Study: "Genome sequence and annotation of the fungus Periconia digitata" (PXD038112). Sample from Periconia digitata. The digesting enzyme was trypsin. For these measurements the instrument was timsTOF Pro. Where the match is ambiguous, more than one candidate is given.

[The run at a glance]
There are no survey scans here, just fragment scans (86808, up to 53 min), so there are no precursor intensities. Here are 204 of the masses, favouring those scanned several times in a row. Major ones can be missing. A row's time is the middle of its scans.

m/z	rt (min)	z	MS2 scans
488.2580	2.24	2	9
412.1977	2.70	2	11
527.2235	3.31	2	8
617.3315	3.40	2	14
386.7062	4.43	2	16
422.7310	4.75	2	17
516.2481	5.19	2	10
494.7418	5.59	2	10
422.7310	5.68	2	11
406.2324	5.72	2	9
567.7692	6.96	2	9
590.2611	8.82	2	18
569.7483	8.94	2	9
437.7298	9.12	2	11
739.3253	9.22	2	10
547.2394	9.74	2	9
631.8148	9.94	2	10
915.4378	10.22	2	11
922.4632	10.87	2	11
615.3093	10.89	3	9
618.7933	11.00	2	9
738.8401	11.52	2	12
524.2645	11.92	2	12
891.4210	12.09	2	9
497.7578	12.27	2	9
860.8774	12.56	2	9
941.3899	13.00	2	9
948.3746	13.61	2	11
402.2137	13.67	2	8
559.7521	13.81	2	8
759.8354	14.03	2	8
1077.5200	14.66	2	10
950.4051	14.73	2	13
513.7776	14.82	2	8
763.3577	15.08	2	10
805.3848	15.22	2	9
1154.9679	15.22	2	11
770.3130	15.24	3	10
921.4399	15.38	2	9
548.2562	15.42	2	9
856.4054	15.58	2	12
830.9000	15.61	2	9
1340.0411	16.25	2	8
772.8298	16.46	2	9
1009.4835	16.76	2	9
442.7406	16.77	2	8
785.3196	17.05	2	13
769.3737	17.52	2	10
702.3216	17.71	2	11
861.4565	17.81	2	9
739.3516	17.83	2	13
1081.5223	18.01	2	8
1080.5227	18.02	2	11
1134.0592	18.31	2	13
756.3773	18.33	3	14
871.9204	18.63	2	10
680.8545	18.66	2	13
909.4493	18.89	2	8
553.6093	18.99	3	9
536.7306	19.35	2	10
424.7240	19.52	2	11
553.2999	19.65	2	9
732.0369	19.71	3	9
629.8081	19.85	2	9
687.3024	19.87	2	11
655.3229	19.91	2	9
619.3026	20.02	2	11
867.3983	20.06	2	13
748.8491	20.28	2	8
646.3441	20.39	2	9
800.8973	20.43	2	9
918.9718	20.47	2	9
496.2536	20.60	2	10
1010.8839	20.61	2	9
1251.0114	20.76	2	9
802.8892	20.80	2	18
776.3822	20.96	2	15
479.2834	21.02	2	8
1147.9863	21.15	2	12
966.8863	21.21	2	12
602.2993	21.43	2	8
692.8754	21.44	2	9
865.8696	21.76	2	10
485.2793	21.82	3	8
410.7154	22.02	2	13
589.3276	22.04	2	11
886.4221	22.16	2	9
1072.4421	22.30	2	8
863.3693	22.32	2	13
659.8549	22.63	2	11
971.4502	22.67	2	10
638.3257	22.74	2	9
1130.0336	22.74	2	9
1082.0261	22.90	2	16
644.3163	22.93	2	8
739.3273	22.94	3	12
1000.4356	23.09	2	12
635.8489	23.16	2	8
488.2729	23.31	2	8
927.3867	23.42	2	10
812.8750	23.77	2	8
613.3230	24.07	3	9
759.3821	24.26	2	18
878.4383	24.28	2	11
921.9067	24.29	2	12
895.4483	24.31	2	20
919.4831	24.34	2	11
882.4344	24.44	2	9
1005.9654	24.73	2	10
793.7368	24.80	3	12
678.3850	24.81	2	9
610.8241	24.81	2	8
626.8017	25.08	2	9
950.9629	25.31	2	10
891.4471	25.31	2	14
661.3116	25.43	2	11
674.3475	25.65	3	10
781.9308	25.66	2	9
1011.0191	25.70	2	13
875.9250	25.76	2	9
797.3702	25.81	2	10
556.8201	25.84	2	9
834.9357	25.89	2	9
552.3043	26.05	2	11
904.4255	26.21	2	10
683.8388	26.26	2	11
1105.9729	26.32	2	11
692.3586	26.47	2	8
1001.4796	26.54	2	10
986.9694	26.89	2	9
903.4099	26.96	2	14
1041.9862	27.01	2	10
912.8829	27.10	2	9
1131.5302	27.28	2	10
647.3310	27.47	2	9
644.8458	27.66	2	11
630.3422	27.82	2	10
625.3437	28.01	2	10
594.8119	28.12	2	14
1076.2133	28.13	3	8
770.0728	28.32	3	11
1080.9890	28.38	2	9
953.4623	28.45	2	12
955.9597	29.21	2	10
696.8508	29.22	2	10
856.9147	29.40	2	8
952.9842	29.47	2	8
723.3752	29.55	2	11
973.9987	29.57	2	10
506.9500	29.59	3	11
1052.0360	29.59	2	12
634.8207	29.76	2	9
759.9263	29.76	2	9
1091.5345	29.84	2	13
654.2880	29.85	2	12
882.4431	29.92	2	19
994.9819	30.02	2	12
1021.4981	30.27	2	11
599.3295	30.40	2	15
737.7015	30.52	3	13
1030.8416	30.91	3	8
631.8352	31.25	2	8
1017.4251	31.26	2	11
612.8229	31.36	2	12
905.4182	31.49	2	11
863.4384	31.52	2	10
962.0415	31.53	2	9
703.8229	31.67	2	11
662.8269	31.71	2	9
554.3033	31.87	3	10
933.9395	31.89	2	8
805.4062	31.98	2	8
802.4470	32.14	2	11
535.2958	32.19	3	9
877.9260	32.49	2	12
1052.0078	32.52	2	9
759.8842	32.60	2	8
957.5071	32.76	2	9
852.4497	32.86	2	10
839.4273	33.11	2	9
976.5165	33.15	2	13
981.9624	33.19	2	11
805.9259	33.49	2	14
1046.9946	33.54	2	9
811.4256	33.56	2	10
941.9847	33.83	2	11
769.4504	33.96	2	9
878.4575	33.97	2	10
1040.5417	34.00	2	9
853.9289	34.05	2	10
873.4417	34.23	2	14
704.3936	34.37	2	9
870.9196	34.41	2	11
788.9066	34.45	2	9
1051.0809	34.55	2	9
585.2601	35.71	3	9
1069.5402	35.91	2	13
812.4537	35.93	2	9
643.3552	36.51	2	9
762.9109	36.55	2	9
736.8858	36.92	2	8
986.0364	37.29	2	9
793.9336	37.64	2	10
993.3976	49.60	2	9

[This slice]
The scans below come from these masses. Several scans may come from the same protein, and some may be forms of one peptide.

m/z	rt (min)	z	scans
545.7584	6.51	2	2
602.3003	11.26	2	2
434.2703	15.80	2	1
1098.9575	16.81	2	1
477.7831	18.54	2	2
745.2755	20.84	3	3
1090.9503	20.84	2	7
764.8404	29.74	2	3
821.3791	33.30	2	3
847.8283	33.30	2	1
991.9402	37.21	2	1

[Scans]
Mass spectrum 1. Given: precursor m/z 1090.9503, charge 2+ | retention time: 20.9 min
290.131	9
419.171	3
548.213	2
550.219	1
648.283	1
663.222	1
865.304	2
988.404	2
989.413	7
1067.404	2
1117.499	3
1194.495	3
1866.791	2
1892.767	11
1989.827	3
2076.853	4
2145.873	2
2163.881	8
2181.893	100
Leading candidate: DAEMTDAETTKPDEVEEPSS (confidence 0.90)
Annotation: y3 (290.131), y4 (419.171), y5 (548.213), b6 (663.222), y9 (988.404), y18-17(2+) (989.413)

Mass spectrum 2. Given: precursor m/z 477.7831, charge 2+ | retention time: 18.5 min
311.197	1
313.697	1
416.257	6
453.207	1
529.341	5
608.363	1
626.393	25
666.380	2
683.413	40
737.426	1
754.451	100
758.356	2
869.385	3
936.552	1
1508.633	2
Leading candidate: SIAGPIIQR (confidence 0.99)
Annotation: y5(2+) (313.697), y3 (416.257), y4 (529.341), y5 (626.393), y6 (683.413), y7-17 (737.426), y7 (754.451)

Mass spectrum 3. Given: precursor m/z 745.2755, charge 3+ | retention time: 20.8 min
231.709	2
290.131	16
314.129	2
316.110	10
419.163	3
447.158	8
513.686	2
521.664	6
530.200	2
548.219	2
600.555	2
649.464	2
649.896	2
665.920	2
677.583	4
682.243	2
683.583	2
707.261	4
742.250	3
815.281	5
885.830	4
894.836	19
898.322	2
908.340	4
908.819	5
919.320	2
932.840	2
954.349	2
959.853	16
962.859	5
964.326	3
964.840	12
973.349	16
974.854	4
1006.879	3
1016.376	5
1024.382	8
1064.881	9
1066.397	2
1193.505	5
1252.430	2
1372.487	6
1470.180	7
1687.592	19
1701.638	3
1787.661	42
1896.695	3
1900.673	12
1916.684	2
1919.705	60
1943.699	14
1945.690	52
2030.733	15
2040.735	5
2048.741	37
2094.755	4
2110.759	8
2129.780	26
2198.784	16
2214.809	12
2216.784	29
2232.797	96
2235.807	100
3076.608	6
Leading candidate: DAEMTDAETTKPDEVEEPSS + an iron(III) ion in place of three protons (+52.911 Da) (site open) (confidence 0.40)
Annotation: y3 (290.131), b3 (316.110), b4 (447.158), b5-18 (530.200), y5 (548.219), y16-17(2+) (885.830), b16(2+) (908.340), y17(2+) (959.853), b17-17(2+) (964.326), y18(2+) (1024.382), b19(2+) (1064.881), b11 (1193.505), y11-18 (1252.430), y16 (1787.661), y17-18 (1900.673), y18-17 (2030.733), b19-18 (2110.759)

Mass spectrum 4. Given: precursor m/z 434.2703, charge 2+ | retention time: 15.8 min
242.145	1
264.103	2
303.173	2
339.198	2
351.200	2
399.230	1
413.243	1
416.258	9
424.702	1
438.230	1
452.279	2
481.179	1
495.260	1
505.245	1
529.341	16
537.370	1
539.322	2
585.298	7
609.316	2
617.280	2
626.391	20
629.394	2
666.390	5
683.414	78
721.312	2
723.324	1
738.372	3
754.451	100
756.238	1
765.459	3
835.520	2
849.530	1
Against scan 2, this peptide measures about 87.03 Da lighter. Shared peaks include that scan's y3, y4, y5, y6 and y7.
Leading candidate: IAGPIIQR (confidence 0.99)
Annotation: b3 (242.145), y2 (303.173), b4 (339.198), y3-17 (399.230), y3 (416.258), b5 (452.279), y4 (529.341), y5 (626.391), y6-17 (666.390), y6 (683.414), y7 (754.451)

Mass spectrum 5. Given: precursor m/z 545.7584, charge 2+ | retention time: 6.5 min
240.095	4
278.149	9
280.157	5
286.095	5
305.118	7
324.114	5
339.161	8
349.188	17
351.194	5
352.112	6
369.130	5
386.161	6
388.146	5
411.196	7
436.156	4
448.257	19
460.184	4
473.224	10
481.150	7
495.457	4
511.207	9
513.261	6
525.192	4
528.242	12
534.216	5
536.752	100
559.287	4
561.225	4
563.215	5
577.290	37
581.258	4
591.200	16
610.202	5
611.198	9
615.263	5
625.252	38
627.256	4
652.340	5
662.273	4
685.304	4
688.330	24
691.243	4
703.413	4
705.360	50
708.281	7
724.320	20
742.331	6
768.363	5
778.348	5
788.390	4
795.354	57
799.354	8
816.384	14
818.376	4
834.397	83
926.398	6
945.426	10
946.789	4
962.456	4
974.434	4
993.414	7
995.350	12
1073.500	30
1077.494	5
Leading candidate: QQEQEVAMK (confidence 0.99)
Annotation: b2-17 (240.095), y2 (278.149), y3 (349.188), b3 (386.161), y4 (448.257), y8-17(2+) (473.224), prec-18(2+) (536.752), y5-18 (559.287), y5 (577.290), b5-18 (625.252), y6-17 (688.330), y6 (705.360), b6-18 (724.320), b6 (742.331), b7-18 (795.354), y7-18 (816.384), y7 (834.397), b8-18 (926.398), y8-17 (945.426), y8 (962.456)

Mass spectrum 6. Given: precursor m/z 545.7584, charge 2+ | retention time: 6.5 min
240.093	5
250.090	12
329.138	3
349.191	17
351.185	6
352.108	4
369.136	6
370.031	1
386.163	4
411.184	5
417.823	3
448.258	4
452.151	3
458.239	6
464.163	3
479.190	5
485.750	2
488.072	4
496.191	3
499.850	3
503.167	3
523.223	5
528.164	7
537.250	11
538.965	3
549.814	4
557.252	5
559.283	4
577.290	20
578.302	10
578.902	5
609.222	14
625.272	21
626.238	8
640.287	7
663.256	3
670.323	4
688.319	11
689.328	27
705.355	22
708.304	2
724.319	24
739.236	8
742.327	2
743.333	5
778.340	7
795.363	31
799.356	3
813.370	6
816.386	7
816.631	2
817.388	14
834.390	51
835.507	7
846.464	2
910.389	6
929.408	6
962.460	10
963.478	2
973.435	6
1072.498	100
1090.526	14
Same precursor as scan 5 and at about the same time. Shared peaks include that scan's b3, b6, y3, y4, y5, y6, y7 and y8.
Leading candidate: QQEQEVAMK (confidence 0.99)
Annotation: b2-17 (240.093), y3 (349.191), b3-17 (369.136), b3 (386.163), y4 (448.258), prec-17(2+) (537.250), y5-18 (559.283), y5 (577.290), b5-17 (626.238), y6-17 (688.319), y6 (705.355), b6-18 (724.319), b6 (742.327), b7-18 (795.363), b7 (813.370), y7-18 (816.386), y7-17 (817.388), y7 (834.390), y8 (962.460)

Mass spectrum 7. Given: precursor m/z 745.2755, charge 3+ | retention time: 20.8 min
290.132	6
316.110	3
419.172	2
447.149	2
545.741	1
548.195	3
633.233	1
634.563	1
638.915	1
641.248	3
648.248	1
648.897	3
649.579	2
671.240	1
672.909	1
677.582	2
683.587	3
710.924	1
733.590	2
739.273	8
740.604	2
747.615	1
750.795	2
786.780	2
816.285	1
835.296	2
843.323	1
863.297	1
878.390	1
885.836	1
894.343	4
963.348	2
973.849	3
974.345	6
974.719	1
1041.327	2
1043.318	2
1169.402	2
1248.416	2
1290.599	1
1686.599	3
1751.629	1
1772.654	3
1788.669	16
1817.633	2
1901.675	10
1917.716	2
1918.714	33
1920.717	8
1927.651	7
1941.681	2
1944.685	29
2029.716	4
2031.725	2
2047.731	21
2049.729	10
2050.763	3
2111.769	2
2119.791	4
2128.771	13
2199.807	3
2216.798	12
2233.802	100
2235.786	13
Compared with scan 1, the neutral mass is about 52.92 Da heavier. Recurring here: scan 1's y3 and y4. Moved by the same mass: scan 1's y9 to 1041.327.
Leading candidate: DAEMTDAETTKPDEVEEPSS with an iron(III) ion in place of three protons (+52.911 Da); the site is not settled (confidence 0.90)
Annotation: y3 (290.132), b3 (316.110), y4 (419.172), b4 (447.149), b5 (548.195), prec-18(3+) (739.273), y13(2+) (750.795), b15-17(2+) (835.296), b8 (863.297), y16-17(2+) (885.836), y16(2+) (894.343), y9 (1041.327), y10 (1169.402), b15 (1686.599), y17-17 (1901.675), y17 (1918.714), b17-17 (1927.651), b17 (1944.685), y18-18 (2029.716), y18 (2047.731), b19-17 (2111.769), b19 (2128.771), prec (2233.802)

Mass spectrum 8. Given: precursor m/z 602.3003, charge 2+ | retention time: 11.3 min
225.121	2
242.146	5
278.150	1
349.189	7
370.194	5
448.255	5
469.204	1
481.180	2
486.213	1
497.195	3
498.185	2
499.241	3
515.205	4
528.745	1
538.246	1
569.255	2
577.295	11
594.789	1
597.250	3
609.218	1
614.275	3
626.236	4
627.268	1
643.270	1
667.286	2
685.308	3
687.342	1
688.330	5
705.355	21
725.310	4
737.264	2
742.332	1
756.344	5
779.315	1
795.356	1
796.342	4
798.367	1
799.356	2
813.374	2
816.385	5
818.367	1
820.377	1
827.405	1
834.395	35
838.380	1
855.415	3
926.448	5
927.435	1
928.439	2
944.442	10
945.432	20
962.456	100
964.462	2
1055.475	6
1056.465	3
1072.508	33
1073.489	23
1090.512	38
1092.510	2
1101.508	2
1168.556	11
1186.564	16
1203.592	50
Compared with scan 5, this peptide measures about 113.08 Da heavier. The peaks in common include scan 5's y2, y3, y4, y5, y6, y7 and y8. Moved by the same mass: that scan's b3 to 499.241 (b4 here), b6 to 855.415 (b7 here).
Leading candidate: IQQEQEVAMK (confidence 0.99)
Annotation: b2-17 (225.121), b2 (242.146), y2 (278.150), y3 (349.189), y4 (448.255), internal EQEV (486.213), b4 (499.241), internal QEQE (515.205), y5 (577.295), y6-18 (687.342), y6-17 (688.330), y6 (705.355), b6 (756.344), y7-18 (816.385), y7 (834.395), b7-17 (838.380), b7 (855.415), b8 (926.448), y8-18 (944.442), y8-17 (945.432), y8 (962.456), y9-18 (1072.508), y9-17 (1073.489), y9 (1090.512), prec (1203.592)

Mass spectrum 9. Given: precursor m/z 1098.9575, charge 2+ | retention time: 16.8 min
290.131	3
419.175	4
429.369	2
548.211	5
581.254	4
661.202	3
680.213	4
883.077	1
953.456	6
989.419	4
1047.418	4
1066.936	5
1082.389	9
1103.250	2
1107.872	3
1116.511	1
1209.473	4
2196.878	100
Against scan 1, this peptide measures about 16.01 Da heavier. The peaks in common include that scan's y3, y4 and y5.
Leading candidate: DAEM[Oxidation]TDAETTKPDEVEEPSS (confidence 0.90)
Annotation: y3 (290.131), y4 (419.175), y5 (548.211), b6-18 (661.202), prec-64(2+) (1066.936), y10 (1116.511), b11 (1209.473), prec (2196.878)

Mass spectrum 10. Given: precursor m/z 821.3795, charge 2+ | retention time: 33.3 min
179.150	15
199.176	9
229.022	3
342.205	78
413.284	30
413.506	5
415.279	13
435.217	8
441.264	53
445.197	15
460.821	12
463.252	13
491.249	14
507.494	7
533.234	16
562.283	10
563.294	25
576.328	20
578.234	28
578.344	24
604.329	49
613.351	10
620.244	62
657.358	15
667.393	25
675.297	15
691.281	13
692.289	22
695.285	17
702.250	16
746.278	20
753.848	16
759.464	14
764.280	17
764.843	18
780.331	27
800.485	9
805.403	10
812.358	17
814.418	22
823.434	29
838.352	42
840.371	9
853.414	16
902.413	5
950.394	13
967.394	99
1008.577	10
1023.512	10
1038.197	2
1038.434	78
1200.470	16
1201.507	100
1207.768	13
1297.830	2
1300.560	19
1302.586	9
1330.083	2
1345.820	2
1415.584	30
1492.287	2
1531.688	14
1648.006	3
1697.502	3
Leading candidate: ILDVYAEFANDDEK (confidence 0.99)
Annotation: a2 (199.176), b3 (342.205), b4 (441.264), internal LDVY (491.249), b5 (604.329), y5 (620.244), b6-18 (657.358), y6 (691.281), y13(2+) (764.843), y7 (838.352), y8 (967.394), y9 (1038.434), y10 (1201.507), y11 (1300.560), y12 (1415.584)

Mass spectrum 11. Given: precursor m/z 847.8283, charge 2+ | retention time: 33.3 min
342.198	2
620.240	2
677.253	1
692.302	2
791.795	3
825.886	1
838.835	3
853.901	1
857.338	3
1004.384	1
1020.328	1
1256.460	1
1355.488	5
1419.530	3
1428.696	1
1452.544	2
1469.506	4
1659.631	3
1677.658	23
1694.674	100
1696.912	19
Leading candidate: ILDVYAEFANDDEK + an iron(III) ion in place of three protons (+52.911 Da) (site open) (confidence 0.40)
Annotation: b3 (342.198), y5 (620.240), y11(2+) (677.253), prec-18(2+) (838.835), b7 (857.338), b8 (1004.384), y8 (1020.328), b12 (1419.530), prec (1694.674)

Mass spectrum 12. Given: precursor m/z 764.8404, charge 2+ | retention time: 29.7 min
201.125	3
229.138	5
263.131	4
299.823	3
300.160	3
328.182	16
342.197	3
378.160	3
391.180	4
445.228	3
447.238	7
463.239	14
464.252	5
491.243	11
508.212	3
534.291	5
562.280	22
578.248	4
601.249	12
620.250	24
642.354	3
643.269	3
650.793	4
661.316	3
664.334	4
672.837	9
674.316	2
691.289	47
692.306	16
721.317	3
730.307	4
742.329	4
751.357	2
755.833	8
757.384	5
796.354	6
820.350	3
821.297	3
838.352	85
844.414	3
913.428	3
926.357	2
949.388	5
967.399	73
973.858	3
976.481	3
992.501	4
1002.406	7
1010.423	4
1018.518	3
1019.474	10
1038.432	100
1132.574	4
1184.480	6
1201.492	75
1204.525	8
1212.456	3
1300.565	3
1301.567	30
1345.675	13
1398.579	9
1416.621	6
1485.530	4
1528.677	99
Against scan 10, this peptide measures about 113.08 Da lighter. Shared peaks include that scan's y5, y6, y7, y8, y9, y10 and y11. Shifted by that mass: that scan's b4 to 328.182 (b3 here), b5 to 491.243 (b4 here).
Leading candidate: LDVYAEFANDDEK (confidence 0.99)
Annotation: a2 (201.125), b3 (328.182), y3 (391.180), b4 (491.243), a5 (534.291), b5 (562.280), y10(2+) (601.249), y5 (620.250), y11(2+) (650.793), y6 (691.289), prec-18(2+) (755.833), y7-18 (820.350), y7 (838.352), y8-18 (949.388), y8 (967.399), y9 (1038.432), y10-17 (1184.480), y10 (1201.492), y11 (1300.565), y12-17 (1398.579), prec (1528.677)

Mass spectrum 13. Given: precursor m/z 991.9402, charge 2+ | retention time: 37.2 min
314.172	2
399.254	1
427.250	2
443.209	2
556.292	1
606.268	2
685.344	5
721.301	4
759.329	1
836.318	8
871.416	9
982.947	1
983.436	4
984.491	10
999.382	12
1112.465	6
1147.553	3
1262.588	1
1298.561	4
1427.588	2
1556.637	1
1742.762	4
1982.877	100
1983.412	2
Leading candidate: LEAIEEWLYDDGEDASK (confidence 0.99)
Annotation: b3 (314.172), b4 (427.250), internal EAIE (443.209), b5 (556.292), y6 (606.268), b6 (685.344), y7 (721.301), y8 (836.318), b7 (871.416), prec-18(2+) (982.947), prec-17(2+) (983.436), b8 (984.491), y9 (999.382), y10 (1112.465), b9 (1147.553), b10 (1262.588), y11 (1298.561), y12 (1427.588), y13 (1556.637), prec (1982.877)

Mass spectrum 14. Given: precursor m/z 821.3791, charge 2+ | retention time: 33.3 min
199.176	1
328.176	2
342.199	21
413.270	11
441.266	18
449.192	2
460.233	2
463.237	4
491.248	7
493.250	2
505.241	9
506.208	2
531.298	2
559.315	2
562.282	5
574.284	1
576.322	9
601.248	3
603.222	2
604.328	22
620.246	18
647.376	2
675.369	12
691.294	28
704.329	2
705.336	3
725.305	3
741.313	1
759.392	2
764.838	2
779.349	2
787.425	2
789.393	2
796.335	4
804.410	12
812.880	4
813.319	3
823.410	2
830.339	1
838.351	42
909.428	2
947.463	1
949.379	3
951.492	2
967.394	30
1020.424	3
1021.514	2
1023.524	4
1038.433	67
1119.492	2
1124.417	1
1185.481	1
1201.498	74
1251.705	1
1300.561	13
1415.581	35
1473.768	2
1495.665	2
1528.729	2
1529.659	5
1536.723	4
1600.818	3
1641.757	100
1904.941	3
The same precursor as scan 10 and at about the same time. The peaks in common include that scan's y6, y7, y8, y9, y10, y11, y12 and y13(2+).
Leading candidate: ILDVYAEFANDDEK (confidence 0.99)
Annotation: a2 (199.176), b3 (342.199), a4 (413.270), b4 (441.266), internal LDVY (491.248), y4 (506.208), y10(2+) (601.248), y5-17 (603.222), b5 (604.328), y5 (620.246), a6 (647.376), b6 (675.369), y6 (691.294), y13(2+) (764.838), b7 (804.410), prec-17(2+) (812.880), y7 (838.351), y8-18 (949.379), b8 (951.492), y8 (967.394), y9-18 (1020.424), y9 (1038.433), y10 (1201.498), y11 (1300.561), y12 (1415.581), b13 (1495.665), prec (1641.757)

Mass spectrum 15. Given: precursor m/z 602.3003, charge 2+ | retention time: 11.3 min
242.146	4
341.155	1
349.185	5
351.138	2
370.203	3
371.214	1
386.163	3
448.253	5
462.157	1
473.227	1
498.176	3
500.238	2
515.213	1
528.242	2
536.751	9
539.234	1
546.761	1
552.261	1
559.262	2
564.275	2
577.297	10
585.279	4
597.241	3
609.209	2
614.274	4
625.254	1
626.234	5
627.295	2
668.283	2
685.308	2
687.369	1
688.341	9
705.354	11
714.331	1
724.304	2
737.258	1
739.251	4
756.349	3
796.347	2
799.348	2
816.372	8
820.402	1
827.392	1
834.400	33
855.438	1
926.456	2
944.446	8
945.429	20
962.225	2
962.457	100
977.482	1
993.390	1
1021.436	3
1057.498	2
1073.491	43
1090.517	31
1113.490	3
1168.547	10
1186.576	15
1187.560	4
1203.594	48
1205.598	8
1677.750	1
Same precursor as scan 8 and at about the same time. Shared peaks include that scan's b8, y3, y4, y5, y6, y7, y8 and y9.
Leading candidate: IQQEQEVAMK (confidence 0.99)
Annotation: b2 (242.146), y3 (349.185), b3 (370.203), internal QQE (386.163), y4 (448.253), y8-17(2+) (473.227), y9-18(2+) (536.751), y5 (577.297), b5 (627.295), y6-17 (688.341), y6 (705.354), b6 (756.349), y7-18 (816.372), y7 (834.400), b8 (926.456), y8-18 (944.446), y8-17 (945.429), y8 (962.457), b9 (1057.498), y9-17 (1073.491), y9 (1090.517), prec (1203.594)

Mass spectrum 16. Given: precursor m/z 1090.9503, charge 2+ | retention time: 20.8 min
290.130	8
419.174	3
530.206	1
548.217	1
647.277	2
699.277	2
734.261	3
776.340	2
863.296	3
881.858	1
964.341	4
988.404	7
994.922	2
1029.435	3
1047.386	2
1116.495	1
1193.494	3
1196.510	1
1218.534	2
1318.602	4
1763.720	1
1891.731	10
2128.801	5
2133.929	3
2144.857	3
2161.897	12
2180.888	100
Same precursor as scan 1 and at about the same time. Shared peaks include scan 1's y3, y4, y5 and y9.
Leading candidate: DAEMTDAETTKPDEVEEPSS (confidence 0.99)
Annotation: y3 (290.130), y4 (419.174), y5-18 (530.206), y5 (548.217), y6 (647.277), internal PDEVEE (699.277), b7 (734.261), y7 (776.340), b8 (863.296), b16(2+) (881.858), b9 (964.341), y9 (988.404), b18(2+) (994.922), b19-18(2+) (1029.435), b10-18 (1047.386), y10 (1116.495), b11 (1193.494), y12 (1318.602), b17 (1891.731), prec (2180.888)

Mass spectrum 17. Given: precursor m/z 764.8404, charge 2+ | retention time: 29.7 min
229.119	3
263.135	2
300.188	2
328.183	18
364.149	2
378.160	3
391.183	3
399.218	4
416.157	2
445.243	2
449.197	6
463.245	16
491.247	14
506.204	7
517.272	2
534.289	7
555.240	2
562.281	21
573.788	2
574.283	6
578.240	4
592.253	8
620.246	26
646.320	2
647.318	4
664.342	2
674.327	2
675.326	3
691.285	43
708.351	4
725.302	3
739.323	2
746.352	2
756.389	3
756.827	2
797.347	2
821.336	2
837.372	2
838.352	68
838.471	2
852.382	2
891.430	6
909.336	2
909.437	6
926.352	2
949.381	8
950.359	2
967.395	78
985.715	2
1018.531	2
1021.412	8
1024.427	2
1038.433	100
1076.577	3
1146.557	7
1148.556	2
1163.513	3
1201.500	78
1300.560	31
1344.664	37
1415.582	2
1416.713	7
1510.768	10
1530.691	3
The same precursor as scan 12 and at about the same time. Shared peaks include that scan's y3, y5, y6, y7, y8, y9, y10 and y11.
Leading candidate: LDVYAEFANDDEK (confidence 0.99)
Annotation: b2 (229.119), internal VY (263.135), a3 (300.188), b3 (328.183), internal YAE (364.149), y3 (391.183), internal DVYA (449.197), b4 (491.247), y4 (506.204), a5 (534.289), b5 (562.281), y10-18(2+) (592.253), y5 (620.246), y6 (691.285), y7-17 (821.336), y7 (838.352), b8-18 (891.430), b8 (909.437), y8-18 (949.381), y8-17 (950.359), y8 (967.395), y9-17 (1021.412), y9 (1038.433), y10 (1201.500), y11 (1300.560), y12 (1415.582)

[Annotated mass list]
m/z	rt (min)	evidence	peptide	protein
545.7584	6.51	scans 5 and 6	QQEQEVAMK	Heat shock protein Hsp88 (A0A9W4U1M1)
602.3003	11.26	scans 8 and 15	IQQEQEVAMK	Heat shock protein Hsp88 (A0A9W4U1M1)
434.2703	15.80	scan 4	IAGPIIQR	Heat shock protein Hsp88 (A0A9W4U1M1)
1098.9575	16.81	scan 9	DAEM[Oxidation]TDAETTKPDEVEEPSS	Heat shock protein Hsp88 (A0A9W4U1M1)
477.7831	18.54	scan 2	SIAGPIIQR	Heat shock protein Hsp88 (A0A9W4U1M1)
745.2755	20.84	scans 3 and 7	DAEMTDAETTKPDEVEEPSS and an iron(III) ion in place of three protons (+52.911 Da), position not fixed by the fragments	Heat shock protein Hsp88 (A0A9W4U1M1)
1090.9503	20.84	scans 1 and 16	DAEMTDAETTKPDEVEEPSS	Heat shock protein Hsp88 (A0A9W4U1M1)
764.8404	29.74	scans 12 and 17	LDVYAEFANDDEK	Heat shock protein Hsp88 (A0A9W4U1M1)
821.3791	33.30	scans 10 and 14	ILDVYAEFANDDEK	Heat shock protein Hsp88 (A0A9W4U1M1)
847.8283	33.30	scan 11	ILDVYAEFANDDEK plus an iron(III) ion in place of three protons (+52.911 Da), site not determined (only a guess)	Heat shock protein Hsp88 (A0A9W4U1M1), if the peptide is right
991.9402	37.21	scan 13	LEAIEEWLYDDGEDASK	Heat shock protein Hsp88 (A0A9W4U1M1)

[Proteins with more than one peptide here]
- Scans 1, 2, 4, 5, 6, 7, 8, 9, 10, 12, 13, 14, 15, 16 and 17: 8 peptides of Heat shock protein Hsp88 (PDIGIT_LOCUS334, A0A9W4U1M1). These scans cover residues 594-607, 614-630, 642-650, 655-664 and 697-716 of its 716 residues. Scans 3 and 11 may belong here too.